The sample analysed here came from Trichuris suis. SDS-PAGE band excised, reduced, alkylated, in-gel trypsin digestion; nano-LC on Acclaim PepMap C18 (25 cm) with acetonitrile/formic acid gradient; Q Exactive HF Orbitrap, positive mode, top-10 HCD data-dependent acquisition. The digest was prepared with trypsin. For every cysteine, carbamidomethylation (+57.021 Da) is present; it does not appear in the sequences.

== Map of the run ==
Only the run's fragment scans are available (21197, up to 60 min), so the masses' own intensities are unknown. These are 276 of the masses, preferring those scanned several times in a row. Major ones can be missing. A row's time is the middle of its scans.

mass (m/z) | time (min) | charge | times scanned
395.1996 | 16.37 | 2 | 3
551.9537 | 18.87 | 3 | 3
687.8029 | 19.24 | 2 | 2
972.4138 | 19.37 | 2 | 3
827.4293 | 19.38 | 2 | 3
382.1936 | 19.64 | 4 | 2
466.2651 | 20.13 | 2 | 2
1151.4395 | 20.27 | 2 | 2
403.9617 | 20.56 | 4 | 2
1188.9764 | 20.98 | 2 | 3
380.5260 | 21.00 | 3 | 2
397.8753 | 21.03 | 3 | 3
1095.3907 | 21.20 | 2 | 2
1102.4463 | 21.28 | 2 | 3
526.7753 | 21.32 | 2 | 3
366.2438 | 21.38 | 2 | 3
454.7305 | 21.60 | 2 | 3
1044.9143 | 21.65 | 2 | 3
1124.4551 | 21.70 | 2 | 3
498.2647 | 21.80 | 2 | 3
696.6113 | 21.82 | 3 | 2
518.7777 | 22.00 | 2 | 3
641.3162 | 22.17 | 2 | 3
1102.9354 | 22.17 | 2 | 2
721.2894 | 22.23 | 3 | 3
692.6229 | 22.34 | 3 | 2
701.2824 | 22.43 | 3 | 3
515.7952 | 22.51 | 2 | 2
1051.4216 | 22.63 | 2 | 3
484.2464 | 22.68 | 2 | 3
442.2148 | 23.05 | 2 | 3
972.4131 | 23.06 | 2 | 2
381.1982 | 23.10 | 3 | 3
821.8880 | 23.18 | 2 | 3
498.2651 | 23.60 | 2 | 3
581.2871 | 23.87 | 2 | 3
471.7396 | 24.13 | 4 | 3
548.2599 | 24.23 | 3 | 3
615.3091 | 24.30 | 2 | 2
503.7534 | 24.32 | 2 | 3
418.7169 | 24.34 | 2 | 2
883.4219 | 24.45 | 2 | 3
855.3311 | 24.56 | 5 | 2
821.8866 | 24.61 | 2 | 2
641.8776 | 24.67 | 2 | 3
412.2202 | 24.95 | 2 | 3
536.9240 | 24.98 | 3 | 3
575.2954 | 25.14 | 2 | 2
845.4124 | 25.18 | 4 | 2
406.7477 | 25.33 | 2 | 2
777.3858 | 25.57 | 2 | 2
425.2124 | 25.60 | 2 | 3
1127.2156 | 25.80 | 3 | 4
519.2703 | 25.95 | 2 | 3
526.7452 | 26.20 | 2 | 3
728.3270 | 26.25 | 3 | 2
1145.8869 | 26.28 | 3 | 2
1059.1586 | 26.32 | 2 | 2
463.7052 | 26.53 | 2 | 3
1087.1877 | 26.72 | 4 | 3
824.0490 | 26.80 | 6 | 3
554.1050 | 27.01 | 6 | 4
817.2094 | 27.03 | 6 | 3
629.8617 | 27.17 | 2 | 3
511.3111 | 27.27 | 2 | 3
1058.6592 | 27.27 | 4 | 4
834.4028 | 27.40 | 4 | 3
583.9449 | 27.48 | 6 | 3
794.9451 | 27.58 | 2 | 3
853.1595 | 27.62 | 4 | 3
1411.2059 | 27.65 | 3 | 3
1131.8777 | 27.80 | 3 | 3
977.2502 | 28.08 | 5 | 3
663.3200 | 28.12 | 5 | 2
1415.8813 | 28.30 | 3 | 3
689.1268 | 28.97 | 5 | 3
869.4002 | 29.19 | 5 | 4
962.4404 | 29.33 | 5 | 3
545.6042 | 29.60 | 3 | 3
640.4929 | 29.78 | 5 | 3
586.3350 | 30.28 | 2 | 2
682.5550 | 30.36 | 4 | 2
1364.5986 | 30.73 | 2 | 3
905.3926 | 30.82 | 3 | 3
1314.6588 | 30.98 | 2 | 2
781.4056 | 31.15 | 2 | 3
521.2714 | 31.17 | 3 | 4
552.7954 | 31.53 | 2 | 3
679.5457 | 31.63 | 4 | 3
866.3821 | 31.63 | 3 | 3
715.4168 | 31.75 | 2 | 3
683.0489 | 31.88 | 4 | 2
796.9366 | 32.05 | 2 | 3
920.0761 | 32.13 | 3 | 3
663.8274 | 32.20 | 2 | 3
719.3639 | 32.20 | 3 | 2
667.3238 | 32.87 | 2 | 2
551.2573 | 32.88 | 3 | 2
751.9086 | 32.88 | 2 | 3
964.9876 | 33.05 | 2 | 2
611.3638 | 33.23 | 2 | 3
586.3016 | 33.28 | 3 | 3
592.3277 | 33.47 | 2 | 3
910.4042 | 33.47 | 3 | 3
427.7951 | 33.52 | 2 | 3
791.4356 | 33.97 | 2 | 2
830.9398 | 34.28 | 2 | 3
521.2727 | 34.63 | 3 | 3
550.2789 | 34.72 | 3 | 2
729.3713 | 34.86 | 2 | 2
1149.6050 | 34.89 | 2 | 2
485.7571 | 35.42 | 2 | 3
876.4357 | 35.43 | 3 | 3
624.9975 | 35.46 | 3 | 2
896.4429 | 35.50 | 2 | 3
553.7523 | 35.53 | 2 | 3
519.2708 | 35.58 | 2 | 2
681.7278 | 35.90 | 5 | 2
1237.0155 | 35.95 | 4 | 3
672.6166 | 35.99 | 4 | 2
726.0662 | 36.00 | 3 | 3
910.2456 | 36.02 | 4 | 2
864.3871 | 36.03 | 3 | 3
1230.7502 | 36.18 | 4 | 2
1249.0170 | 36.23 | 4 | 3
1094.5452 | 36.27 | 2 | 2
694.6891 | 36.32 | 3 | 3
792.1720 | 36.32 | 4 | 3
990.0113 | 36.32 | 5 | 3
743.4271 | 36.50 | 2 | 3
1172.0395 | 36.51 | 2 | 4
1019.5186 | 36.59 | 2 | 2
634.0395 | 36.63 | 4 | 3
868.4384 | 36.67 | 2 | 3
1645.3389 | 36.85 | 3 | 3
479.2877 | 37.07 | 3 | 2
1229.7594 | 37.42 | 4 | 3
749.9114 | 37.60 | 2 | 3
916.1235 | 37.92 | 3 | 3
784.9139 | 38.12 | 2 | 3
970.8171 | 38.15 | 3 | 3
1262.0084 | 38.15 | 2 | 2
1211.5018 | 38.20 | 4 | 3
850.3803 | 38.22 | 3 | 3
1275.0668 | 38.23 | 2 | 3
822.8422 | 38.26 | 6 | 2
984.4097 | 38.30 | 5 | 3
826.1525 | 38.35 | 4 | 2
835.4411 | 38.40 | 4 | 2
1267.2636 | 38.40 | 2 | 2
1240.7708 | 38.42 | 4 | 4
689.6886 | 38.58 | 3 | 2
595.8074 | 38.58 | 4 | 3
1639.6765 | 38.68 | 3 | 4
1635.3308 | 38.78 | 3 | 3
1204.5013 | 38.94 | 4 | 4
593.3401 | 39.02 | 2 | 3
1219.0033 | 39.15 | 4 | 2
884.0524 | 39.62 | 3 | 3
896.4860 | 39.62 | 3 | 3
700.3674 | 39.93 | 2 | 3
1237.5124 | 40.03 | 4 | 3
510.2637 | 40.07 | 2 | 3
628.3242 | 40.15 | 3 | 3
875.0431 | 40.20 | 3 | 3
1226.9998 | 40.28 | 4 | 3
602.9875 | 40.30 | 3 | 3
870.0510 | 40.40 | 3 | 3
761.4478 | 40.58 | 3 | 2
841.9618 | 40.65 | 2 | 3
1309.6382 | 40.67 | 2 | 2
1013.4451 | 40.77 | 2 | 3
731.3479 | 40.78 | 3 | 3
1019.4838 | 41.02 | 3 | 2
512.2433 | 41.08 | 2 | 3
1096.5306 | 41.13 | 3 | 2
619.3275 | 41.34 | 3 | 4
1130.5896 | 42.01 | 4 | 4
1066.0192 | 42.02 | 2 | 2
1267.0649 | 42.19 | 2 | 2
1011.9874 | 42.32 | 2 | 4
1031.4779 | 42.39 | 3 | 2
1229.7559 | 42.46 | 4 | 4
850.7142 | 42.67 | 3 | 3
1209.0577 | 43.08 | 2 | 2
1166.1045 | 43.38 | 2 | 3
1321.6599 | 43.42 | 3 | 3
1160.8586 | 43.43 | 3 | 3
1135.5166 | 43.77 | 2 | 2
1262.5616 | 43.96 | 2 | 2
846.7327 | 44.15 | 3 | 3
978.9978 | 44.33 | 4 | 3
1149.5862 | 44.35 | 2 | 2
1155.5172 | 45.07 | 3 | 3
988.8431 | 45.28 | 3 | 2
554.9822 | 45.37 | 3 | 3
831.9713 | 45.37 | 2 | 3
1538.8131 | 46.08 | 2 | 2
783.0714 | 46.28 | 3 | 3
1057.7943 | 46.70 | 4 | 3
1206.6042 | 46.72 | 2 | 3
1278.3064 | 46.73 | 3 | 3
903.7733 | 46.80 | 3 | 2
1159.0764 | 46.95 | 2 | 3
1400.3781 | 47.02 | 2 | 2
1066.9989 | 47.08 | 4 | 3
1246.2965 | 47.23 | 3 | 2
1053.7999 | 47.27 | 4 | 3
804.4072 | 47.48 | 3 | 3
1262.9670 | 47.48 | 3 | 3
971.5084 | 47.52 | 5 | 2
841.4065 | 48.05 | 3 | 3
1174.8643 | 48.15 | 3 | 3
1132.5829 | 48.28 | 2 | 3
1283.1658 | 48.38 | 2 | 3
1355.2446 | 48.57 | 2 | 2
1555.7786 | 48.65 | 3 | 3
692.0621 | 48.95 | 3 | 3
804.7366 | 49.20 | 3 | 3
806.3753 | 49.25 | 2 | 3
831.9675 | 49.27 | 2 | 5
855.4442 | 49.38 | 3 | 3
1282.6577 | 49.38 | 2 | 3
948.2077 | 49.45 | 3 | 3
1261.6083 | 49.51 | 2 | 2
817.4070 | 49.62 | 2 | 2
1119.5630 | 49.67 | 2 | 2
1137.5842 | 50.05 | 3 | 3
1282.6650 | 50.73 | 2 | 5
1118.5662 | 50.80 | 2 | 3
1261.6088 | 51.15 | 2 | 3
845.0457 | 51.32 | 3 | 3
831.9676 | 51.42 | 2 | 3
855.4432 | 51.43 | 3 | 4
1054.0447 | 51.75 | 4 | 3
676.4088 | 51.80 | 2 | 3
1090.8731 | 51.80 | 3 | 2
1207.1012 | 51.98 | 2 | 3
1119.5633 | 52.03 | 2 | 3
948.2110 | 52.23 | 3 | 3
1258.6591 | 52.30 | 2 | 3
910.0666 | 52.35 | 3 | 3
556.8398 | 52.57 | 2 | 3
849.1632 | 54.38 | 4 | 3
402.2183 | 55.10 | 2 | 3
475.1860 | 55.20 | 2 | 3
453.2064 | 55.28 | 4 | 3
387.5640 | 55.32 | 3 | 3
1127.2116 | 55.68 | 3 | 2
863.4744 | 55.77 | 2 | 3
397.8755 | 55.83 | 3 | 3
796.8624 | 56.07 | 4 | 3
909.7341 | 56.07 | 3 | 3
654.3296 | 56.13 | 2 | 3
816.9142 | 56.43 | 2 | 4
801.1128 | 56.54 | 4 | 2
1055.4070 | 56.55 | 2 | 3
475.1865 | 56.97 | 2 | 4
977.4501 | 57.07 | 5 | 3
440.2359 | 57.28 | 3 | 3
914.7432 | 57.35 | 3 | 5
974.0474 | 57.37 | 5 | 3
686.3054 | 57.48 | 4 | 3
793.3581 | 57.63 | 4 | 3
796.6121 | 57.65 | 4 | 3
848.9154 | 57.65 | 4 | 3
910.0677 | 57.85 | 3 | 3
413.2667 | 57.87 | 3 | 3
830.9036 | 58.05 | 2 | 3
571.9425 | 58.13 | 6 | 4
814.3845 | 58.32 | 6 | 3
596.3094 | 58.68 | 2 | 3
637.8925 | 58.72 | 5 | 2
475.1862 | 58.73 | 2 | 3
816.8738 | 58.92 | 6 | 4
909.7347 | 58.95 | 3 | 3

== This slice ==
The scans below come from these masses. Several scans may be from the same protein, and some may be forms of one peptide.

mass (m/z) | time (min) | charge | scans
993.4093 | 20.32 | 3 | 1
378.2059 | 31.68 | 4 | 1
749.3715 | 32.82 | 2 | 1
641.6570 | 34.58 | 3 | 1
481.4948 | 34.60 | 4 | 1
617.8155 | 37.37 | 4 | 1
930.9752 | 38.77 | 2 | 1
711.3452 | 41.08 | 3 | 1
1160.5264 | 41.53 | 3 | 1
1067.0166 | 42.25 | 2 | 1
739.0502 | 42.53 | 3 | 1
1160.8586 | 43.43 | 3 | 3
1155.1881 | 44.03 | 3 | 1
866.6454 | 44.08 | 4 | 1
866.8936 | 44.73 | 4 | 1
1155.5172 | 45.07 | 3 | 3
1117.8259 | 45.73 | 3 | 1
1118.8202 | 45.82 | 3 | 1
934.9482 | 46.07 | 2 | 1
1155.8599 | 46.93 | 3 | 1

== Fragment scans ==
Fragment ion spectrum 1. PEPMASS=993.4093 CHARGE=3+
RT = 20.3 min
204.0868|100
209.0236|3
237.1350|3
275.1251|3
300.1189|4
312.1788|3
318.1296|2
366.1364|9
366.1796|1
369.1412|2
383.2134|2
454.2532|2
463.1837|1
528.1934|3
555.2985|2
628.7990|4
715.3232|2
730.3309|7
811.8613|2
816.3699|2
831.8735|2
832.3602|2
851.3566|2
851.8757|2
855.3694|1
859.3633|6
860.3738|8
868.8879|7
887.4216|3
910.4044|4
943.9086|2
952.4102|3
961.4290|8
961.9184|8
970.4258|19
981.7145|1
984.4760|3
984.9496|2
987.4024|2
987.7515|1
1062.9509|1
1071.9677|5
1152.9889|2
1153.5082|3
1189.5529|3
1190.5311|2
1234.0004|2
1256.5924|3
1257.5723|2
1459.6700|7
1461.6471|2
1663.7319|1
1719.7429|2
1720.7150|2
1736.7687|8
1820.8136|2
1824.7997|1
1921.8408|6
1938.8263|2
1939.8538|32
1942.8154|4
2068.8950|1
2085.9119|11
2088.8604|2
Marked peaks: 312.1788: y2, 383.2134: y3, 454.2532: y4, 555.2985: y5, 715.3232: y6, 816.3699: y7, 887.4216: y8, 1256.5924: y12, 628.7990: y12^2, 318.1296: b3, 300.1189: b3-18, 463.1837: b4-18, 832.3602: b8-18, 204.0868: oxonium HexNAc, 366.1364: oxonium HexHexNAc, 528.1934: oxonium Hex2HexNAc, 868.8879: Y0^2, 970.4258: Y1^2, 1071.9677: Y2^2, 1152.9889: Y3^2, 1234.0004: Y4^2, 1736.7687: Y0, 1939.8538: Y1, 2085.9119: Y1+Fuc
ID: ETSYPTGN(+1241.45)ATCTAAHR (very likely)
From: Tyrosinase copper-binding domain-containing protein (M513_03173, A0A085N949)

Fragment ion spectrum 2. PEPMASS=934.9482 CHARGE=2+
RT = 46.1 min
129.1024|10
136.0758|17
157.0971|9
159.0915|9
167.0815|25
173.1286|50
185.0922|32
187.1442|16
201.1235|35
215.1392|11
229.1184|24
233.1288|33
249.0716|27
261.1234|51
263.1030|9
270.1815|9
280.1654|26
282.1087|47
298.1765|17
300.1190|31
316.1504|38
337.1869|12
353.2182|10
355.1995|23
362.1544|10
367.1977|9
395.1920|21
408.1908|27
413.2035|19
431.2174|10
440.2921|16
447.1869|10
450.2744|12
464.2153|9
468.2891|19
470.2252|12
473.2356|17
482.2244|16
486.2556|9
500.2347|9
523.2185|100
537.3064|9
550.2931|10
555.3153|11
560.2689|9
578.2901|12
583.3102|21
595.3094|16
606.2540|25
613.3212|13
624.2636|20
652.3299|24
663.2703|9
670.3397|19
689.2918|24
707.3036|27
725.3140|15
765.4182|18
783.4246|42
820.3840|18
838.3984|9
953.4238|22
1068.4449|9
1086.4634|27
Marked peaks: 249.0716: y2, 362.1544: y3, 1086.4634: y9, 201.1235: b2, 316.1504: b3, 413.2035: b4, 500.2347: b5, 613.3212: b6, 670.3397: b7, 783.4246: b8, 1068.4449: y9-18, 395.1920: b4-18, 482.2244: b5-18, 595.3094: b6-18, 652.3299: b7-18, 765.4182: b8-18, 173.1286: a2, 280.1654: PSI-18 internal, 282.1087: DPS-18 internal, 298.1765: PSI internal, 300.1190: DPS internal, 355.1995: PSIG internal, 408.1908: PYF internal, 523.2185: PYFD internal, 624.2636: PYFDT internal, 725.3140: PYFDTT internal, 136.0758: imm Y
ID: SIDPSIGLPYFDTTLDD (near certain)
From: Tyrosinase copper-binding domain-containing protein (M513_03173, A0A085N949)

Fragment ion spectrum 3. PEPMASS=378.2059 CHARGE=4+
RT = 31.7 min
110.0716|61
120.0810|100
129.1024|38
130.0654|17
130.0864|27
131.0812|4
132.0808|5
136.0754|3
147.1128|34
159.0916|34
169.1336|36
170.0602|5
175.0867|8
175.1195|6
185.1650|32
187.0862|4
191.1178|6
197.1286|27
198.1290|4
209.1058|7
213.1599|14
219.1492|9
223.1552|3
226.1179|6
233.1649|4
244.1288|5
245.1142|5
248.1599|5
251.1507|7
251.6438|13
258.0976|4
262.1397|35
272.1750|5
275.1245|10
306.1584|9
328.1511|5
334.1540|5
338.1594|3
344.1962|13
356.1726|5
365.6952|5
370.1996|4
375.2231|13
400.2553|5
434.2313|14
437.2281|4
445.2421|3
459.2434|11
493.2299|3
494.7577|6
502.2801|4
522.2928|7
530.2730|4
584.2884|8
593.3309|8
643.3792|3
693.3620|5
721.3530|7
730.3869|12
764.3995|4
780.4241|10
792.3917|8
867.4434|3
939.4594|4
Marked peaks: 147.1128: y1, 262.1397: y2, 375.2231: y3, 522.2928: y4, 593.3309: y5, 730.3869: y6, 365.6952: y6^2, 867.4434: y7, 434.2313: y7^2, 197.1286: b2, 344.1962: b3, 530.2730: b4, 780.4241: b6, 459.2434: b7^2, 494.7577: b8^2, 129.1024: y1-18, 130.0864: y1-17, 244.1288: y2-18, 245.1142: y2-17, 169.1336: a2, 502.2801: a4, 223.1552: LH-28 internal, 251.1507: LH internal, 275.1245: HH internal, 306.1584: FW-28 internal, 334.1540: FW internal, 356.1726: HAF internal, 437.2281: WLH internal, 493.2299: HHAF internal, 110.0716: imm H, 120.0810: imm F, 159.0916: imm W
ID: PVFWLHHAFIDK (near certain)
From: Tyrosinase copper-binding domain-containing protein (M513_03173, A0A085N949)

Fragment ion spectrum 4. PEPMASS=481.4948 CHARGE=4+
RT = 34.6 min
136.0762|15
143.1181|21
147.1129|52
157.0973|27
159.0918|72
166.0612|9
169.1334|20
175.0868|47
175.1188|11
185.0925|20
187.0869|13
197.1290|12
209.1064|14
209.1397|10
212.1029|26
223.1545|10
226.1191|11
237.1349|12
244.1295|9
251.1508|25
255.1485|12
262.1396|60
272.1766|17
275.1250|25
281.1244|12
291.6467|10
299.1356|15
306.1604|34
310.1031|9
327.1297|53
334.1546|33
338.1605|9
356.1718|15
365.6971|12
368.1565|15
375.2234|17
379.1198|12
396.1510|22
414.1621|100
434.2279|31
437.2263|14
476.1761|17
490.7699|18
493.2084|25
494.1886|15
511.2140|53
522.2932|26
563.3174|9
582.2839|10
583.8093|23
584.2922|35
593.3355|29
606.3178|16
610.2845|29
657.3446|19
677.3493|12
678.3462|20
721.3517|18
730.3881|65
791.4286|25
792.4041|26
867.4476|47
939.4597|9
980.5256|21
Compared with scan 3, the neutral mass is about 413.16 Da heavier. Recurring here: scan 3's y2, y3, y4, y5, y6, y6^2, y7 and y7^2. Shifted by that mass: scan 3's b2 to 610.2845 (b6 here).
Marked peaks: 147.1129: y1, 262.1396: y2, 375.2234: y3, 522.2932: y4, 593.3355: y5, 730.3881: y6, 365.6971: y6^2, 867.4476: y7, 434.2279: y7^2, 980.5256: y8, 490.7699: y8^2, 583.8093: y9^2, 657.3446: y10^2, 185.0925: b2, 299.1356: b3, 414.1621: b4, 511.2140: b5, 610.2845: b6, 244.1295: y2-18, 281.1244: b3-18, 396.1510: b4-18, 493.2084: b5-18, 494.1886: b5-17, 157.0973: a2, 169.1334: PV-28 internal, 197.1290: PV internal, 212.1029: PN internal, 223.1545: LH-28 internal, 251.1508: LH internal, 275.1250: HH internal, 306.1604: FW-28 internal, 327.1297: PND internal, 334.1546: FW internal, 356.1718: HAF internal, 437.2263: WLH internal, 159.0918: imm W
ID: SPNDPVFWLHHAFIDK (near certain)
From: Tyrosinase copper-binding domain-containing protein (M513_03173, A0A085N949)

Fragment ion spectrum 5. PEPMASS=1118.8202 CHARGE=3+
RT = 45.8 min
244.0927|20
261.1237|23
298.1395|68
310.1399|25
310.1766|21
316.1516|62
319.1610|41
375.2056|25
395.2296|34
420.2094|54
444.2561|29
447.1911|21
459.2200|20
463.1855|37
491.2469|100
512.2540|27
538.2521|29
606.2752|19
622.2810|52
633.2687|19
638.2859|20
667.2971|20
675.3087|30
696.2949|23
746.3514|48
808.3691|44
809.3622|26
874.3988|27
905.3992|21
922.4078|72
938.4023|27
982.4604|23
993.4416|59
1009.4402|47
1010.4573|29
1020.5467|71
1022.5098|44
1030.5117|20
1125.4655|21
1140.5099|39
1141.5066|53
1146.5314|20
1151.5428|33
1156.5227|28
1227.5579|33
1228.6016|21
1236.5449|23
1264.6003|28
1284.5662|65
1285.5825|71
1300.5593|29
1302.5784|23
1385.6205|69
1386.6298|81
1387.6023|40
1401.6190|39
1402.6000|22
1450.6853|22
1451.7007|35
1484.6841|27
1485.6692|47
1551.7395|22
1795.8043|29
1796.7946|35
Marked peaks: 319.1610: y3, 420.2094: y4, 491.2469: y5, 622.2810: y6, 808.3691: y7, 922.4078: y8, 993.4416: y9, 1140.5099: y10, 1227.5579: y11, 1284.5662: y12, 1385.6205: y13, 1484.6841: y14, 316.1516: b3, 463.1855: b4, 1300.5593: y25-17^2, 298.1395: b3-18, 1236.5449: b10-18, 1141.5066: y10+i, 1386.6298: y13+i
ID: DSIM(+15.99)WSEEFLGNGN(+0.98)GDVVTGSFANWMATDGK via the M+2 peak (toss-up); or DSIM(+15.99)WSEEFLGN(+0.98)GNGDVVTGSFANWMATDGK via the M+2 peak (toss-up)
From: Tyrosinase copper-binding domain-containing protein (M513_03173, A0A085N949)

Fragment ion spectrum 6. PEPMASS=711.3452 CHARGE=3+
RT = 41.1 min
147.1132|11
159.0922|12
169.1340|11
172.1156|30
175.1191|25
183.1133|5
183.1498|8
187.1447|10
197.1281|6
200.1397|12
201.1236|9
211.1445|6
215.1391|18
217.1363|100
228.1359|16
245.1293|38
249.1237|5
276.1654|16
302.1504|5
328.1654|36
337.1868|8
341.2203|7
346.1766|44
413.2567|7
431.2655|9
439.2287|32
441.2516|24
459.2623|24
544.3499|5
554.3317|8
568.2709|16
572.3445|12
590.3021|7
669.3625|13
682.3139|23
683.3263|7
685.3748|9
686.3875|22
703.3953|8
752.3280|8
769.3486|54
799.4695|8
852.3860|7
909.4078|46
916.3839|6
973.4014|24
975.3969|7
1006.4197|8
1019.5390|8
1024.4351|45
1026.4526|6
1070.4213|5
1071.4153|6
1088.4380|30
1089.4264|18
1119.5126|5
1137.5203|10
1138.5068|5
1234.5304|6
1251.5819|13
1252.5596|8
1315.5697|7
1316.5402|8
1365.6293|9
Marked peaks: 175.1191: y1, 276.1654: y2, 439.2287: y3, 568.2709: y4, 682.3139: y5, 769.3486: y6, 916.3839: y7, 973.4014: y8, 1088.4380: y9, 1315.5697: y11, 245.1293: b2, 590.3021: b5, 703.3953: b6, 752.3280: y6-17, 852.3860: y7-64, 909.4078: y8-64, 1024.4351: y9-64, 1070.4213: y9-18, 1071.4153: y9-17, 1137.5203: y10-64, 685.3748: b6-18, 217.1363: a2, 183.1498: LP-28 internal, 187.1447: TI-28 internal, 197.1281: TI-18 internal, 200.1397: LN-28 internal, 211.1445: LP internal, 215.1391: TI internal, 228.1359: LN internal, 249.1237: FT internal, 328.1654: PFT-18 internal, 341.2203: ILN internal, 346.1766: PFT internal, 459.2623: LPFT internal, 572.3445: PFTIL internal, 686.3875: PFTILN internal
ID: MLPFTILNIDGM(+15.99)SNEYTR via the M+1 peak (very likely); or MLPFTILN(+0.98)IDGM(+15.99)SNEYTR (long shot)
The 1 Da shift has two readings: isotope or deamidation.
From: Tyrosinase copper-binding domain-containing protein (M513_03173, A0A085N949)

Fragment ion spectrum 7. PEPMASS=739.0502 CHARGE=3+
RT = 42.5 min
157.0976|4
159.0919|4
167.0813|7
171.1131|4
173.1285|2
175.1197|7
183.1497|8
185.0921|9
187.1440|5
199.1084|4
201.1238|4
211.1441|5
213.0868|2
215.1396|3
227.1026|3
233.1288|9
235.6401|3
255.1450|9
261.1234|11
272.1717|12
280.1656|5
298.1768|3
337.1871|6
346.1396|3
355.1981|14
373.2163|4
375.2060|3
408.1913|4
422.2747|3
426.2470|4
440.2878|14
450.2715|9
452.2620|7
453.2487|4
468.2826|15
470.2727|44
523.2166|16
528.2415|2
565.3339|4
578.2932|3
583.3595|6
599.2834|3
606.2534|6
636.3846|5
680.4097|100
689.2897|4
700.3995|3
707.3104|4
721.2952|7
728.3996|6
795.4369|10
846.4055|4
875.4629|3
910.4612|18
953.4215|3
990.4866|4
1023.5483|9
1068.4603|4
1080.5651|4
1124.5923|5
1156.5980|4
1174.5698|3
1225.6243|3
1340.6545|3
Marked peaks: 175.1197: y1, 272.1717: y2, 373.2163: y3, 470.2727: y4, 235.6401: y4^2, 583.3595: y5, 680.4097: y6, 795.4369: y7, 910.4612: y8, 1023.5483: y9, 1124.5923: y10, 185.0921: b2, 298.1768: b3, 355.1981: b4, 468.2826: b5, 565.3339: b6, 728.3996: b7, 875.4629: b8, 990.4866: b9, 255.1450: y2-17, 452.2620: y4-18, 453.2487: y4-17, 167.0813: b2-18, 280.1656: b3-18, 337.1871: b4-18, 450.2715: b5-18, 1174.5698: b11-18, 157.0976: a2, 440.2878: a5, 700.3995: a7, 171.1131: IG internal, 173.1285: SI-28 internal, 183.1497: LP-28 internal, 187.1440: TL-28 internal, 199.1084: PT internal, 201.1238: SI internal, 211.1441: LP internal, 213.0868: DP internal, 215.1396: TL internal, 233.1288: PY-28 internal, 261.1234: PY internal, 408.1913: PYF internal, 523.2166: PYFD internal
ID: PSIGLPYFDTTLDDPLPTPR (near certain)
From: Tyrosinase copper-binding domain-containing protein (M513_03173, A0A085N949)

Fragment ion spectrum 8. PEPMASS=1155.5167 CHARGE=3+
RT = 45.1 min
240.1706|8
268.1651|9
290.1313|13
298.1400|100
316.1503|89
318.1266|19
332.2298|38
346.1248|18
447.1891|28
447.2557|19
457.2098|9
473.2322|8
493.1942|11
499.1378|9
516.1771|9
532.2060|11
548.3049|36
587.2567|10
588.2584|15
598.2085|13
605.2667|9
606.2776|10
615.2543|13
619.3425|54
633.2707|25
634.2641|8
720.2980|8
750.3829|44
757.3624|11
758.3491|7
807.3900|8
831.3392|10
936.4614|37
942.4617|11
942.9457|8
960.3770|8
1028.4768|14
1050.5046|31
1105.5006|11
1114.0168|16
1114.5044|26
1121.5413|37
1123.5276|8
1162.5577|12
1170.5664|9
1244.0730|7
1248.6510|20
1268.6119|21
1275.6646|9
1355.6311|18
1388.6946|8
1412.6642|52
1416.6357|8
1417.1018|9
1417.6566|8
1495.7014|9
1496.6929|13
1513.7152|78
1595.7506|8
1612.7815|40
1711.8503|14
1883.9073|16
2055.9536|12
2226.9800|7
Marked peaks: 332.2298: y3, 447.2557: y4, 548.3049: y5, 619.3425: y6, 750.3829: y7, 936.4614: y8, 1050.5046: y9, 1121.5413: y10, 1268.6119: y11, 1355.6311: y12, 1412.6642: y13, 1513.7152: y14, 757.3624: y14^2, 1612.7815: y15, 1711.8503: y16, 1883.9073: y18, 942.4617: y18^2, 2055.9536: y20, 1028.4768: y20^2, 1114.0168: y22^2, 1244.0730: y24^2, 1416.6357: y27^2, 316.1503: b3, 447.1891: b4, 633.2707: b5, 720.2980: b6, 1495.7014: y14-18, 1496.6929: y14-17, 1595.7506: y15-17, 1105.5006: y22-17^2, 298.1400: b3-18, 615.2543: b5-18, 831.3392: b7-18, 960.3770: b8-18, 290.1313: MW-28 internal, 318.1266: MW internal, 346.1248: SEE internal, 493.1942: SEEF internal, 532.2060: WSEE internal
ID: DSIMWSEEFLGNGN(+0.98)GDVVTGSFANWMATDGKK (very likely)
From: Tyrosinase copper-binding domain-containing protein (M513_03173, A0A085N949)

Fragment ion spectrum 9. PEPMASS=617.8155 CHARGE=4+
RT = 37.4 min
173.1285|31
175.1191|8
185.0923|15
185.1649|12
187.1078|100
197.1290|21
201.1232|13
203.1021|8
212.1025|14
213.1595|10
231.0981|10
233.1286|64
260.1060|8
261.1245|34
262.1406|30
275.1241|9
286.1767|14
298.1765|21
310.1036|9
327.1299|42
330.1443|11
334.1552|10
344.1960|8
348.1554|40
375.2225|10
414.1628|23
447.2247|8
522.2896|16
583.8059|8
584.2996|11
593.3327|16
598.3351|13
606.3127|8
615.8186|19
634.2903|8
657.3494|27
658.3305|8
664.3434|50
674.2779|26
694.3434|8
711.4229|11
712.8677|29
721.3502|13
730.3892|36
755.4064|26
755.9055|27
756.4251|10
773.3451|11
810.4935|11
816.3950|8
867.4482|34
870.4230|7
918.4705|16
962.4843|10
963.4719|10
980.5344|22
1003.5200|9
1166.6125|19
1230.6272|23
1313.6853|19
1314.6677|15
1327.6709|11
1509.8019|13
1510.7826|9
Relative to scan 4, this peptide measures about 545.28 Da heavier. Recurring here: that scan's y2, y3, y4, y5, y7, y8, y9^2 and y10^2. Moved by the same mass: that scan's b2 to 730.3892 (b7 here).
Marked peaks: 262.1406: y2, 375.2225: y3, 522.2896: y4, 593.3327: y5, 867.4482: y7, 980.5344: y8, 1166.6125: y9, 583.8059: y9^2, 1313.6853: y10, 657.3494: y10^2, 1509.8019: y12, 755.4064: y12^2, 918.4705: y15^2, 187.1078: b2, 286.1767: b3, 730.3892: b7, 327.1299: PND internal, 330.1443: PYS-18 internal, 344.1960: PVF internal, 348.1554: PYS internal, 414.1628: SPND internal, 447.2247: VPYS internal, 584.2996: FWLH internal, 674.2779: PYSPND internal, 755.9055: y12^2+i
ID: SVVPYSPNDPVFWLHHAFIDK (near certain)
From: Tyrosinase copper-binding domain-containing protein (M513_03173, A0A085N949)

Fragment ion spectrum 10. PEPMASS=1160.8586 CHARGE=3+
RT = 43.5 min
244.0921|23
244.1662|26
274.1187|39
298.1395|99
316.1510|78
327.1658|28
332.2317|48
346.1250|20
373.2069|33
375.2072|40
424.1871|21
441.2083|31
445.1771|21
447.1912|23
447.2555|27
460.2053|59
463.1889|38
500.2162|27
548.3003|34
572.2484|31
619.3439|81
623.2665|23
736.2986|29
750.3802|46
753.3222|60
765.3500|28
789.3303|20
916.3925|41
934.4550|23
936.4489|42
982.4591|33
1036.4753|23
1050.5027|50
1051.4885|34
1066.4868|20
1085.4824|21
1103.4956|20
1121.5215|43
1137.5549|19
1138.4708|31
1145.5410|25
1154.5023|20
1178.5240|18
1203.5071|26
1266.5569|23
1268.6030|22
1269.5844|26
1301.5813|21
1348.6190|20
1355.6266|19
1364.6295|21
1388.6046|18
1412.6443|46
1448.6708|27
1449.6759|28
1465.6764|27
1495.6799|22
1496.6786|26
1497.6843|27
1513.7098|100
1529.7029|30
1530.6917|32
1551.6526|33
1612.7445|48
Marked peaks: 332.2317: y3, 447.2555: y4, 548.3003: y5, 619.3439: y6, 750.3802: y7, 936.4489: y8, 1050.5027: y9, 1121.5215: y10, 1268.6030: y11, 1355.6266: y12, 1412.6443: y13, 1513.7098: y14, 316.1510: b3, 463.1889: b4, 736.2986: b6, 1495.6799: y14-18, 1496.6786: y14-17, 298.1395: b3-18, 445.1771: b4-18, 1154.5023: p-18^3, 274.1187: WS internal, 346.1250: SEE internal, 1497.6843: y14-17+i
ID: DSIM(+15.99)WSEEFLGNGNGDVVTGSFANWMATDGKK via the M+1 peak (toss-up); or DSIM(+15.99)WSEEFLGNGN(+0.98)GDVVTGSFANWMATDGKK (long shot); or DSIM(+15.99)WSEEFLGN(+0.98)GNGDVVTGSFANWMATDGKK (long shot)
The 1 Da shift has two readings: isotope or deamidation.
From: Tyrosinase copper-binding domain-containing protein (M513_03173, A0A085N949)

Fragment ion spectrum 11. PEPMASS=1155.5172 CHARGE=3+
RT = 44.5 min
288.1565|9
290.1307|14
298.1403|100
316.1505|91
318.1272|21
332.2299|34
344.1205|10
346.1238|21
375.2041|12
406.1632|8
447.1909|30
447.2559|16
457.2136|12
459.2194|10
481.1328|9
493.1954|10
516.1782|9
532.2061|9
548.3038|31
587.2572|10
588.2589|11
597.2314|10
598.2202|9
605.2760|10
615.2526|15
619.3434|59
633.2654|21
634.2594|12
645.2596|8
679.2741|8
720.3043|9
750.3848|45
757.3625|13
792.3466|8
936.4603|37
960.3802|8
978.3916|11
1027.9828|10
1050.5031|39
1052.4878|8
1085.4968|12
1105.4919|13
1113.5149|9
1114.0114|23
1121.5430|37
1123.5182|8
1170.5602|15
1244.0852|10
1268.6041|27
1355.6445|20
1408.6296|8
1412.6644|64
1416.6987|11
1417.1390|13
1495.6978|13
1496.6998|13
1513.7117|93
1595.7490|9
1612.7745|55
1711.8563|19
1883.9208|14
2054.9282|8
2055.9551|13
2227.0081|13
The same precursor as scan 8. A modification may sit on another residue here, which would move the fragments between the two sites. Shared peaks include that scan's y12, y13, y14, y14^2, y15, y16, y22^2 and y24^2.
Marked peaks: 332.2299: y3, 447.2559: y4, 548.3038: y5, 619.3434: y6, 750.3848: y7, 936.4603: y8, 1050.5031: y9, 1121.5430: y10, 1268.6041: y11, 1355.6445: y12, 1412.6644: y13, 1513.7117: y14, 757.3625: y14^2, 1612.7745: y15, 1711.8563: y16, 1027.9828: y20^2, 1085.4968: y21^2, 2227.0081: y22, 1114.0114: y22^2, 1170.5602: y23^2, 1244.0852: y24^2, 316.1505: b3, 447.1909: b4, 633.2654: b5, 720.3043: b6, 978.3916: b8, 1495.6978: y14-18, 1496.6998: y14-17, 1595.7490: y15-17, 1105.4919: y22-17^2, 298.1403: b3-18, 615.2526: b5-18, 960.3802: b8-18, 288.1565: a3, 605.2760: a5, 290.1307: MW-28 internal, 318.1272: MW internal, 344.1205: GN(+0.98)GN internal, 346.1238: SEE internal, 406.1632: EEF internal, 493.1954: SEEF internal, 532.2061: WSEE internal
ID: DSIMWSEEFLGN(+0.98)GNGDVVTGSFANWMATDGKK (likely); or DSIMWSEEFLGNGN(+0.98)GDVVTGSFANWMATDGKK (long shot)
Localization is not certain.
From: Tyrosinase copper-binding domain-containing protein (M513_03173, A0A085N949)

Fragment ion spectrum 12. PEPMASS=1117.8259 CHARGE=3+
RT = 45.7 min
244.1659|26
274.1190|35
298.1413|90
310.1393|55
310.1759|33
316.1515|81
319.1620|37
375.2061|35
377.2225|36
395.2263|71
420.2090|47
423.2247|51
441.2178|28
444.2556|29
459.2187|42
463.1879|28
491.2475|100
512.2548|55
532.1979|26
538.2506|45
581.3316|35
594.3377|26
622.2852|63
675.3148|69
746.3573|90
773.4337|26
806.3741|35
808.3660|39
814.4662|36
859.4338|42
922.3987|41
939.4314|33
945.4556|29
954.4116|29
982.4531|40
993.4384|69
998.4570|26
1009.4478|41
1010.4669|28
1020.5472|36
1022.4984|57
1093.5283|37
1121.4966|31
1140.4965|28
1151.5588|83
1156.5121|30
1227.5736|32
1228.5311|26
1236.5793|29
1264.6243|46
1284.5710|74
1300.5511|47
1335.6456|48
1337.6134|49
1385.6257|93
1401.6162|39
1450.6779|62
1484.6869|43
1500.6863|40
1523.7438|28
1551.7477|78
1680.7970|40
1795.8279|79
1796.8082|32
Marked peaks: 319.1620: y3, 420.2090: y4, 491.2475: y5, 622.2852: y6, 808.3660: y7, 993.4384: y9, 1284.5710: y12, 1385.6257: y13, 1484.6869: y14, 316.1515: b3, 463.1879: b4, 298.1413: b3-18
ID: DSIM(+15.99)WSEEFLGNGNGDVVTGSFANWMATDGK (very likely)
From: Tyrosinase copper-binding domain-containing protein (M513_03173, A0A085N949)

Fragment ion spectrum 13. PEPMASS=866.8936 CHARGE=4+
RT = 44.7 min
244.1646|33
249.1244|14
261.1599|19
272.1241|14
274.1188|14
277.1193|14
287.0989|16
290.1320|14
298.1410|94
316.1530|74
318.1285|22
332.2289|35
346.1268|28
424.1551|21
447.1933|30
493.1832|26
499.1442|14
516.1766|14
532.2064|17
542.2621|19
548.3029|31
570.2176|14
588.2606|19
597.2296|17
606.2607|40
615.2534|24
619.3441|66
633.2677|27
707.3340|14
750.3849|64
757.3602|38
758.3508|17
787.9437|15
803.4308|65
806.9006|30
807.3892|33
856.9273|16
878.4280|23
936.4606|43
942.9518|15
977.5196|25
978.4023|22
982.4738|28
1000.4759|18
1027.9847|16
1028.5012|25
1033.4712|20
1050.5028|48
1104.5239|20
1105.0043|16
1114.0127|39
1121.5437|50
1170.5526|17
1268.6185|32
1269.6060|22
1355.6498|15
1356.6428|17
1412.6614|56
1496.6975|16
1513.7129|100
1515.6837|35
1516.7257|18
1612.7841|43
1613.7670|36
Same neutral mass as scan 8, at another charge and at about the same time. A modification may sit on another residue here, which would move the fragments between the two sites. Shared peaks include that scan's y10, y11, y12, y13, y14, y14^2, y15 and y22^2.
Marked peaks: 332.2289: y3, 548.3029: y5, 619.3441: y6, 750.3849: y7, 936.4606: y8, 1050.5028: y9, 1121.5437: y10, 1268.6185: y11, 1355.6498: y12, 1412.6614: y13, 1513.7129: y14, 757.3602: y14^2, 1612.7841: y15, 806.9006: y15^2, 1027.9847: y20^2, 1114.0127: y22^2, 1170.5526: y23^2, 316.1530: b3, 447.1933: b4, 633.2677: b5, 978.4023: b8, 1033.4712: y9-17, 1104.5239: y10-17, 1496.6975: y14-17, 1105.0043: y22-18^2, 298.1410: b3-18, 615.2534: b5-18, 249.1244: EF-28 internal, 261.1599: FL internal, 272.1241: GDV internal, 274.1188: WS internal, 277.1193: EF internal, 287.0989: N(+0.98)GN internal, 290.1320: MW-28 internal, 318.1285: MW internal, 346.1268: SEE internal, 532.2064: WSEE internal, 1356.6428: y12+i
ID: DSIMWSEEFLGN(+0.98)GNGDVVTGSFANWMATDGKK (likely); or DSIMWSEEFLGNGN(+0.98)GDVVTGSFANWMATDGKK (long shot)
From: Tyrosinase copper-binding domain-containing protein (M513_03173, A0A085N949)

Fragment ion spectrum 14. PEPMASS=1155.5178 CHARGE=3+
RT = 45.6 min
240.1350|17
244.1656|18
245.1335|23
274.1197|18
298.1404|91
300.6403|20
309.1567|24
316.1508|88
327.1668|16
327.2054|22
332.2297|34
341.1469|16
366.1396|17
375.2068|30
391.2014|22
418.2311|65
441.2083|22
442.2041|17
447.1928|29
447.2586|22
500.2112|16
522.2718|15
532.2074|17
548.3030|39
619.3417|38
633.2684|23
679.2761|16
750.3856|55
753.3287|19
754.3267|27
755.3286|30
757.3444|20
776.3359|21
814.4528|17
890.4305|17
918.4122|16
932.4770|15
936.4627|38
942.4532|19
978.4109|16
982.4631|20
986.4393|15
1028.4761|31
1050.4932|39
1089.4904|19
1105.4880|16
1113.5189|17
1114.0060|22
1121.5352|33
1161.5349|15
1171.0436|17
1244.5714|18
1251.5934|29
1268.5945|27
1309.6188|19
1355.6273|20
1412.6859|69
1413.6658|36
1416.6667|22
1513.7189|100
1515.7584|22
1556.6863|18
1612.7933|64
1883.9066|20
The same precursor as scan 8. Recurring here: that scan's y14, y14^2, y15, y18, y18^2, y20^2, y22^2 and y27^2.
Marked peaks: 332.2297: y3, 447.2586: y4, 548.3030: y5, 619.3417: y6, 750.3856: y7, 936.4627: y8, 1050.4932: y9, 1121.5352: y10, 1268.5945: y11, 1355.6273: y12, 1412.6859: y13, 1513.7189: y14, 757.3444: y14^2, 1612.7933: y15, 1883.9066: y18, 942.4532: y18^2, 1028.4761: y20^2, 1114.0060: y22^2, 1416.6667: y27^2, 316.1508: b3, 447.1928: b4, 633.2684: b5, 1251.5934: y11-17, 1105.4880: y22-17^2, 1161.5349: y23-18^2, 298.1404: b3-18, 245.1335: IM internal, 274.1197: WS internal, 532.2074: WSEE internal
ID: DSIMWSEEFLGNGN(+0.98)GDVVTGSFANWMATDGKK (very likely); or DSIMWSEEFLGN(+0.98)GNGDVVTGSFANWMATDGKK (long shot)
Localization is not certain.
From: Tyrosinase copper-binding domain-containing protein (M513_03173, A0A085N949)

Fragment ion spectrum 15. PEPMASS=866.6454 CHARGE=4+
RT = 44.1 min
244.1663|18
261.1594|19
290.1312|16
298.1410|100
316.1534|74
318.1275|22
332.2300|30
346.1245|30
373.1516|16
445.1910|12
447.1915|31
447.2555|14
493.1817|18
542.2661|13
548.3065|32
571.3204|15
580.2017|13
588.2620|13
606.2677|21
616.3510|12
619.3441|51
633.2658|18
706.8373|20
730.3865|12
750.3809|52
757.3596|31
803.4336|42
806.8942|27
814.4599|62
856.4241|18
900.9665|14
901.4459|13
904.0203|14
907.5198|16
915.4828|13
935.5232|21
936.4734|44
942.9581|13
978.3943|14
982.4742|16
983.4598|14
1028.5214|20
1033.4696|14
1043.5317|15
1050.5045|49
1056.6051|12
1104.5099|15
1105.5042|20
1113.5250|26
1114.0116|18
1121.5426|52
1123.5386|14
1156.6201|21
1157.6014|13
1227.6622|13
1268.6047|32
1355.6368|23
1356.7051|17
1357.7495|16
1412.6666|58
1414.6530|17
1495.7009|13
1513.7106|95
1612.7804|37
Compared with scan 8, the neutral mass is about 0.98 Da lighter. Recurring here: scan 8's y9, y10, y11, y12, y13, y14, y14^2 and y15. Shifted by that mass, divided by the ion's charge: scan 8's y22^2 to 1113.5250.
Marked peaks: 332.2300: y3, 447.2555: y4, 548.3065: y5, 619.3441: y6, 750.3809: y7, 936.4734: y8, 1050.5045: y9, 1121.5426: y10, 1268.6047: y11, 1355.6368: y12, 1412.6666: y13, 706.8373: y13^2, 1513.7106: y14, 757.3596: y14^2, 1612.7804: y15, 806.8942: y15^2, 856.4241: y16^2, 1113.5250: y22^2, 316.1534: b3, 447.1915: b4, 633.2658: b5, 978.3943: b8, 1033.4696: y9-17, 1104.5099: y10-17, 1495.7009: y14-18, 298.1410: b3-18, 261.1594: FL internal, 290.1312: MW-28 internal, 318.1275: MW internal, 346.1245: SEE internal, 1105.5042: y10-17+i
ID: DSIMWSEEFLGNGNGDVVTGSFANWMATDGKK (near certain)
From: Tyrosinase copper-binding domain-containing protein (M513_03173, A0A085N949)

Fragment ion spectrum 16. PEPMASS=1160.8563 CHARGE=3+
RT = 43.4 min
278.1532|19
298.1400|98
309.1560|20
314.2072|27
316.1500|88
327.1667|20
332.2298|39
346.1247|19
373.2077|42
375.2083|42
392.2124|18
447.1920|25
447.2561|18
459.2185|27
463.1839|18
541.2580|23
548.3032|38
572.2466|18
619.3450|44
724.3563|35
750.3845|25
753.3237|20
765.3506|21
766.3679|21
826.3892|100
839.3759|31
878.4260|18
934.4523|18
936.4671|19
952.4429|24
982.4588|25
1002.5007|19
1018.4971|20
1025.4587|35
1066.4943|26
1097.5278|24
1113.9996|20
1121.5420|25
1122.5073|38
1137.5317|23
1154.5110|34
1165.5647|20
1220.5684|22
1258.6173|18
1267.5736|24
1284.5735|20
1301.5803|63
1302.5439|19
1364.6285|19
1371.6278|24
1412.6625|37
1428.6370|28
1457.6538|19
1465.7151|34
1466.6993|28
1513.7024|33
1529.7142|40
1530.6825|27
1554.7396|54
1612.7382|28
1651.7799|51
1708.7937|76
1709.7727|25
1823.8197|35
Marked peaks: 332.2298: y3, 447.2561: y4, 548.3032: y5, 619.3450: y6, 766.3679: y7, 952.4429: y8, 1066.4943: y9, 1137.5317: y10, 1371.6278: y12, 1428.6370: y13, 1529.7142: y14, 765.3506: y14^2, 316.1500: b3, 447.1920: b4, 934.4523: y8-18, 1002.5007: y9-64, 1267.5736: y11-17, 298.1400: b3-18, 1154.5110: p-18^3, 346.1247: SEE internal
ID: DSIMWSEEFLGNGNGDVVTGSFANWM(+15.99)ATDGKK via the M+1 peak (toss-up); or DSIMWSEEFLGN(+0.98)GNGDVVTGSFANWM(+15.99)ATDGKK (long shot); or DSIMWSEEFLGNGN(+0.98)GDVVTGSFANWM(+15.99)ATDGKK (long shot)
The 1 Da shift has two readings: isotope or deamidation.
From: Tyrosinase copper-binding domain-containing protein (M513_03173, A0A085N949)

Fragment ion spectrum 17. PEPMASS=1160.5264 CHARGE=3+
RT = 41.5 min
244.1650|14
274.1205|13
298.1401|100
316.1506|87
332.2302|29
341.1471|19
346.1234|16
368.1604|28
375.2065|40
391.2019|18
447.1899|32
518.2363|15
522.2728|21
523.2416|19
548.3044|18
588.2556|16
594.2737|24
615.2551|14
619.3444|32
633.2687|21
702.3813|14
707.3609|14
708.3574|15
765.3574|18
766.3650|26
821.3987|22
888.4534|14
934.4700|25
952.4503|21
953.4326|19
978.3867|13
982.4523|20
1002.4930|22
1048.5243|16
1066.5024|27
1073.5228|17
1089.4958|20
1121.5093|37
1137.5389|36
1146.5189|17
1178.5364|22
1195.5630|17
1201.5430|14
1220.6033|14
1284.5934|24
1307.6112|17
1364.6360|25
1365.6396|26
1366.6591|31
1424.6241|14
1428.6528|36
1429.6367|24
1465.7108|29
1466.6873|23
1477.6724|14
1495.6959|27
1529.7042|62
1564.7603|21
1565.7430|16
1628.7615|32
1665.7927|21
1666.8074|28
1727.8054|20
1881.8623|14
Relative to scan 15, this peptide measures about 16.00 Da heavier. Recurring here: scan 15's b3, b4, b5, b8, y3, y5 and y6. Shifted by that mass: scan 15's y9 to 1066.5024, y10 to 1137.5389, y11 to 1284.5934, y13 to 1428.6528, y14 to 1529.7042.
Marked peaks: 332.2302: y3, 548.3044: y5, 619.3444: y6, 766.3650: y7, 952.4503: y8, 1066.5024: y9, 1137.5389: y10, 1284.5934: y11, 1428.6528: y13, 1529.7042: y14, 765.3574: y14^2, 1628.7615: y15, 1121.5093: y22^2, 316.1506: b3, 447.1899: b4, 633.2687: b5, 978.3867: b8, 702.3813: y7-64, 888.4534: y8-64, 1002.4930: y9-64, 1220.6033: y11-64, 1465.7108: y14-64, 1881.8623: y18-18, 1307.6112: y25-17^2, 298.1401: b3-18, 615.2551: b5-18, 274.1205: WS internal, 346.1234: SEE internal
ID: DSIMWSEEFLGNGNGDVVTGSFANWM(+15.99)ATDGKK (near certain)
From: Tyrosinase copper-binding domain-containing protein (M513_03173, A0A085N949)
Further peaks fit a co-eluting peptide: GYFASQGIEGNFNLNLANMMK (2+), giving 368.1604: b3, 594.2737: y5, 707.3609: y6, 821.3987: y7, 953.4326: b9, 1048.5243: y9, 1366.6591: y12, 1495.6959: y13

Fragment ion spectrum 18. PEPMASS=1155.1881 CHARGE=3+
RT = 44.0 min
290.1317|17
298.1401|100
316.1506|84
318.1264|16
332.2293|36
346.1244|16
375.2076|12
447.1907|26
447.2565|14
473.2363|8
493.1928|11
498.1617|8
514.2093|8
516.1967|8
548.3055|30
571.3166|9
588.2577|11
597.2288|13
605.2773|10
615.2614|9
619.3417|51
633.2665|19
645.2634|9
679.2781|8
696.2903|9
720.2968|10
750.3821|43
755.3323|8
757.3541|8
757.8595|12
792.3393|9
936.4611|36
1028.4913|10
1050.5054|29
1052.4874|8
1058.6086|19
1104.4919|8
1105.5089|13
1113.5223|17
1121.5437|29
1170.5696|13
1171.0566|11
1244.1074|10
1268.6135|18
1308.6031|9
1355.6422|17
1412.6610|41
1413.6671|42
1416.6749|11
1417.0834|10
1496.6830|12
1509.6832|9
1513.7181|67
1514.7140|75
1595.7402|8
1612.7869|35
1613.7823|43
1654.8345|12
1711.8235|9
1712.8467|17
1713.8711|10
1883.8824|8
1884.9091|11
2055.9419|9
The same neutral mass as scan 15, in a different charge state and at about the same time. The peaks in common include that scan's y10, y11, y12, y13, y14, y14^2, y15 and y22^2.
Marked peaks: 332.2293: y3, 447.2565: y4, 548.3055: y5, 619.3417: y6, 750.3821: y7, 936.4611: y8, 1050.5054: y9, 1121.5437: y10, 1268.6135: y11, 1355.6422: y12, 1412.6610: y13, 1513.7181: y14, 757.3541: y14^2, 1612.7869: y15, 1883.8824: y18, 1113.5223: y22^2, 316.1506: b3, 447.1907: b4, 633.2665: b5, 720.2968: b6, 1496.6830: y14-17, 1595.7402: y15-17, 298.1401: b3-18, 615.2614: b5-18, 605.2773: a5, 290.1317: MW-28 internal, 318.1264: MW internal, 346.1244: SEE internal, 493.1928: SEEF internal, 757.8595: y14^2+i, 1413.6671: y13+i, 1514.7140: y14+i, 1613.7823: y15+i
ID: DSIMWSEEFLGNGNGDVVTGSFANWMATDGKK (near certain)
From: Tyrosinase copper-binding domain-containing protein (M513_03173, A0A085N949)

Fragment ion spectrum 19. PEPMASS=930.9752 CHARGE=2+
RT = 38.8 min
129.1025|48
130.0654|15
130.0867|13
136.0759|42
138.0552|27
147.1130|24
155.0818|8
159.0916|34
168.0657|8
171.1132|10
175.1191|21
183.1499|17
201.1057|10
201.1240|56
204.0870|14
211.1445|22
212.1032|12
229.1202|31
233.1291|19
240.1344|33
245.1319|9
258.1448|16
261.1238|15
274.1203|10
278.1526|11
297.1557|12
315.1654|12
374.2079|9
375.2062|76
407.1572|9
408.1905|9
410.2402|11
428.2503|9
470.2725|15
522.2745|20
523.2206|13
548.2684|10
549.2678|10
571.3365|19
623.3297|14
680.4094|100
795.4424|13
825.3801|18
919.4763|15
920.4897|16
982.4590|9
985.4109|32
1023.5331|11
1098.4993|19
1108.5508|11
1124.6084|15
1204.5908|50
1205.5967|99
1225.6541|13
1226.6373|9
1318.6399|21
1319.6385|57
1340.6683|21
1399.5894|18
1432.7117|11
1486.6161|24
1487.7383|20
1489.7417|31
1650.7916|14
Against scan 7, the neutral mass is about 354.19 Da lighter. Shared peaks include scan 7's y1, y4, y6 and y7. Moved by the same mass: scan 7's b6 to 211.1445 (b2 here), b7 to 374.2079 (b3 here).
Marked peaks: 175.1191: y1, 470.2725: y4, 680.4094: y6, 795.4424: y7, 1225.6541: y11, 1340.6683: y12, 1487.7383: y13, 1650.7916: y14, 211.1445: b2, 374.2079: b3, 183.1499: a2, 408.1905: PYF internal, 523.2206: PYFD internal, 136.0759: imm Y
ID: LPYFDTTLDDPLPTPR (near certain)
From: Tyrosinase copper-binding domain-containing protein (M513_03173, A0A085N949)

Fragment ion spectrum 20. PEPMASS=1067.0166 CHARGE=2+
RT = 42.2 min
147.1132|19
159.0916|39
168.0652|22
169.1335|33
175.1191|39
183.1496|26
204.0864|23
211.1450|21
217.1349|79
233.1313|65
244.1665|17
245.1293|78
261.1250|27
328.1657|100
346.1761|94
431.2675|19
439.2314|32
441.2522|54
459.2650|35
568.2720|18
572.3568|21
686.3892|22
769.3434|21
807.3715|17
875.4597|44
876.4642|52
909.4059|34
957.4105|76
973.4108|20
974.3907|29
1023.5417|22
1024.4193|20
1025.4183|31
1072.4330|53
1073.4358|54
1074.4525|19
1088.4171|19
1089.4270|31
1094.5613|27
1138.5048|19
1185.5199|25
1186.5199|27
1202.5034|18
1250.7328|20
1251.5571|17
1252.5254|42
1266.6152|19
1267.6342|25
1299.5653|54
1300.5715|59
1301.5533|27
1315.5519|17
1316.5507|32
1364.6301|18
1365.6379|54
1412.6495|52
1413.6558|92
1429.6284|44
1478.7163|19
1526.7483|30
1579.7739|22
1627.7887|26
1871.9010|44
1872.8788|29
Marked peaks: 175.1191: y1, 439.2314: y3, 568.2720: y4, 769.3434: y6, 957.4105: y8, 1072.4330: y9, 1185.5199: y10, 1299.5653: y11, 1412.6495: y12, 261.1250: b2, 441.2522: b4-64, 233.1313: a2, 328.1657: PFT-18 internal, 346.1761: PFT internal, 686.3892: PFTILN internal, 1073.4358: y9+i, 1186.5199: y10+i, 1300.5715: y11+i, 1413.6558: y12+i
ID: M(+15.99)LPFTILNIDGMSNEYTR via the M+2 peak (very likely)
From: Tyrosinase copper-binding domain-containing protein (M513_03173, A0A085N949)

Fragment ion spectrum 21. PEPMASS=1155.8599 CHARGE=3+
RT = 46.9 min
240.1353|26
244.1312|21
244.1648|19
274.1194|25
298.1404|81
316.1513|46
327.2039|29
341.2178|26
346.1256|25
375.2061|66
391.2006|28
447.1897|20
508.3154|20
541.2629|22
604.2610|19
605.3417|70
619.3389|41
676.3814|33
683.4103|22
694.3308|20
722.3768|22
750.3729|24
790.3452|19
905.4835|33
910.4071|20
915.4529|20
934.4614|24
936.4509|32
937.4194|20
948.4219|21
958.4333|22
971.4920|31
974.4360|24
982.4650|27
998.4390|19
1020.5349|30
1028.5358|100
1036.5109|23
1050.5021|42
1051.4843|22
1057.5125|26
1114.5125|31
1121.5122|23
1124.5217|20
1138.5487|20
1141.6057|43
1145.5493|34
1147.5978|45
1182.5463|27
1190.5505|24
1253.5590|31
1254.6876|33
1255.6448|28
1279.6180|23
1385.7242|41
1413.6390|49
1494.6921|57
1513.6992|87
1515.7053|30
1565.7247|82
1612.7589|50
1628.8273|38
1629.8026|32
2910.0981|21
Marked peaks: 619.3389: y6, 750.3729: y7, 936.4509: y8, 1050.5021: y9, 1513.6992: y14, 1612.7589: y15, 316.1513: b3, 447.1897: b4, 1565.7247: y29-18^2, 298.1404: b3-18, 346.1256: SEE internal
ID: DSIMWSEEFLGNGNGDVVTGSFANWMATDGKK via the M+2 peak (toss-up); or DSIMWSEEFLGN(+0.98)GNGDVVTGSFANWMATDGKK via the M+1 peak (long shot); or DSIMWSEEFLGNGN(+0.98)GDVVTGSFANWMATDGKK via the M+1 peak (long shot)
The 1 Da shift has two readings: isotope or deamidation.
From: Tyrosinase copper-binding domain-containing protein (M513_03173, A0A085N949)

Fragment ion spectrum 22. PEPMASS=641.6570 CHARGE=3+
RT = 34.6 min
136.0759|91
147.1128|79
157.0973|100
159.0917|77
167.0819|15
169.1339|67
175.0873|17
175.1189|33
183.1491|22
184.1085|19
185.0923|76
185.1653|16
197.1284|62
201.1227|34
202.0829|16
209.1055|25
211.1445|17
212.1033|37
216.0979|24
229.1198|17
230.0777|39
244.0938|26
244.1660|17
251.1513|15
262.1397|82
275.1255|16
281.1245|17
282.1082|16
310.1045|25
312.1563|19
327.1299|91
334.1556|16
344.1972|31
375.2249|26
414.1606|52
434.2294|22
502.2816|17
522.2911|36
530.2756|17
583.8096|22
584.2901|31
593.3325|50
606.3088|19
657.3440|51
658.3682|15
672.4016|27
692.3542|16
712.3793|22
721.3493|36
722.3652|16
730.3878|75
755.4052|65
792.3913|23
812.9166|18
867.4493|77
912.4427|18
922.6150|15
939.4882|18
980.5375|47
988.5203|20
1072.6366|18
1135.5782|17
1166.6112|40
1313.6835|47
Same neutral mass as scan 4, in a different charge state and at about the same time. Recurring here: scan 4's y4, y5, y6, y7, y7^2, y8, y9^2 and y10^2.
Marked peaks: 147.1128: y1, 262.1397: y2, 375.2249: y3, 522.2911: y4, 593.3325: y5, 730.3878: y6, 867.4493: y7, 434.2294: y7^2, 980.5375: y8, 1166.6112: y9, 583.8096: y9^2, 1313.6835: y10, 657.3440: y10^2, 755.4052: y12^2, 812.9166: y13^2, 185.0923: b2, 414.1606: b4, 712.3793: y6-18, 167.0819: b2-18, 281.1245: b3-18, 282.1082: b3-17, 157.0973: a2, 169.1339: PV-28 internal, 184.1085: PN-28 internal, 197.1284: PV internal, 201.1227: ID-28 internal, 202.0829: ND-28 internal, 209.1055: HA internal, 212.1033: PN internal, 229.1198: ID internal, 230.0777: ND internal, 251.1513: LH internal, 275.1255: HH internal, 312.1563: DPV internal, 327.1299: PND internal, 334.1556: FW internal, 344.1972: PVF internal, 530.2756: PVFW internal, 159.0917: imm W
ID: SPNDPVFWLHHAFIDK (near certain)
From: Tyrosinase copper-binding domain-containing protein (M513_03173, A0A085N949)

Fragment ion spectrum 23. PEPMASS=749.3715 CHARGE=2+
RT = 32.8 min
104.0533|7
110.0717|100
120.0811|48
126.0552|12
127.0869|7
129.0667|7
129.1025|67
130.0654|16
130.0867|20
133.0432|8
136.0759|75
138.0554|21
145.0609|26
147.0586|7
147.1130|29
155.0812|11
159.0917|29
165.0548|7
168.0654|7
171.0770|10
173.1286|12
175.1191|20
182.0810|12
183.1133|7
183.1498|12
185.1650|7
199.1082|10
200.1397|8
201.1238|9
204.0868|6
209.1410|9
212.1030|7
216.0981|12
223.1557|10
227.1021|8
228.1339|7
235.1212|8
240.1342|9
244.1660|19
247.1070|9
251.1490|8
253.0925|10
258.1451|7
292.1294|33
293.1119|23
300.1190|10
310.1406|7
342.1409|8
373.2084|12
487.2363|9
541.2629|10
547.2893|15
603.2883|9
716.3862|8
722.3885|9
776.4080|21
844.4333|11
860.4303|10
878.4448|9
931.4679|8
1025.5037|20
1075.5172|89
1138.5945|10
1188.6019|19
Marked peaks: 182.0810: y1, 310.1406: y2, 878.4448: y7, 1025.5037: y8, 1138.5945: y9, 145.0609: b2, 216.0981: b3, 776.4080: b8, 1075.5172: b11, 1188.6019: b12, 292.1294: y2-18, 293.1119: y2-17, 860.4303: y7-18, 342.1409: b5-18, 240.1342: GSL-18 internal, 258.1451: GSL internal, 300.1190: PSD internal, 541.2629: PSDIQ internal, 120.0811: imm F, 136.0759: imm Y
ID: SGAGSLFRPSDIQY (near certain)
From: Tyrosinase copper-binding domain-containing protein (M513_03173, A0A085N949)

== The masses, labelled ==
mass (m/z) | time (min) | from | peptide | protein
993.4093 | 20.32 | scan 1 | ETSYPTGN(+1241.45)ATCTAAHR | Tyrosinase copper-binding domain-containing protein (A0A085N949)
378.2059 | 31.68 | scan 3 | PVFWLHHAFIDK | Tyrosinase copper-binding domain-containing protein (A0A085N949)
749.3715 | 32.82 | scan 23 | SGAGSLFRPSDIQY | Tyrosinase copper-binding domain-containing protein (A0A085N949)
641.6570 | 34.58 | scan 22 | SPNDPVFWLHHAFIDK | Tyrosinase copper-binding domain-containing protein (A0A085N949)
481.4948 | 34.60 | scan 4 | SPNDPVFWLHHAFIDK | Tyrosinase copper-binding domain-containing protein (A0A085N949)
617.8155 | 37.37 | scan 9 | SVVPYSPNDPVFWLHHAFIDK | Tyrosinase copper-binding domain-containing protein (A0A085N949)
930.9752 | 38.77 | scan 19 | LPYFDTTLDDPLPTPR | Tyrosinase copper-binding domain-containing protein (A0A085N949)
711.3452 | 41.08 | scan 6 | MLPFTILNIDGM(+15.99)SNEYTR via the M+1 peak | Tyrosinase copper-binding domain-containing protein (A0A085N949)
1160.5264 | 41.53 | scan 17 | DSIMWSEEFLGNGNGDVVTGSFANWM(+15.99)ATDGKK | Tyrosinase copper-binding domain-containing protein (A0A085N949)
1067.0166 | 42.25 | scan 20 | M(+15.99)LPFTILNIDGMSNEYTR via the M+2 peak | Tyrosinase copper-binding domain-containing protein (A0A085N949)
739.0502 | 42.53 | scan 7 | PSIGLPYFDTTLDDPLPTPR | Tyrosinase copper-binding domain-containing protein (A0A085N949)
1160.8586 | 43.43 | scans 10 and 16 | DSIMWSEEFLGNGNGDVVTGSFANWM(+15.99)ATDGKK via the M+1 peak (uncertain) | Tyrosinase copper-binding domain-containing protein (A0A085N949)
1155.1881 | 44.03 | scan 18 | DSIMWSEEFLGNGNGDVVTGSFANWMATDGKK | Tyrosinase copper-binding domain-containing protein (A0A085N949)
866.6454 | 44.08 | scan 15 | DSIMWSEEFLGNGNGDVVTGSFANWMATDGKK | Tyrosinase copper-binding domain-containing protein (A0A085N949)
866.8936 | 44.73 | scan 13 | DSIMWSEEFLGN(+0.98)GNGDVVTGSFANWMATDGKK (uncertain) | Tyrosinase copper-binding domain-containing protein (A0A085N949)
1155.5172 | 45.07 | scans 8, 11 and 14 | DSIMWSEEFLGNGN(+0.98)GDVVTGSFANWMATDGKK | Tyrosinase copper-binding domain-containing protein (A0A085N949)
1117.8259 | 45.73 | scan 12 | DSIM(+15.99)WSEEFLGNGNGDVVTGSFANWMATDGK | Tyrosinase copper-binding domain-containing protein (A0A085N949)
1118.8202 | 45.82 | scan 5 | DSIM(+15.99)WSEEFLGNGN(+0.98)GDVVTGSFANWMATDGK via the M+2 peak (uncertain) | Tyrosinase copper-binding domain-containing protein (A0A085N949)
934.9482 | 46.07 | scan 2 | SIDPSIGLPYFDTTLDD | Tyrosinase copper-binding domain-containing protein (A0A085N949)
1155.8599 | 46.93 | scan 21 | DSIMWSEEFLGNGNGDVVTGSFANWMATDGKK via the M+2 peak (uncertain) | Tyrosinase copper-binding domain-containing protein (A0A085N949)

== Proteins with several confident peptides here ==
- Scans 1, 2, 3, 4, 5, 6, 7, 8, 9, 10, 11, 12, 13, 14, 15, 16, 17, 18, 19, 20, 21, 22 and 23: 11 peptides of Tyrosinase copper-binding domain-containing protein (M513_03173, A0A085N949). These scans cover residues 207-261, 269-282, 332-352, 368-383 and 388-405 of its 467 residues.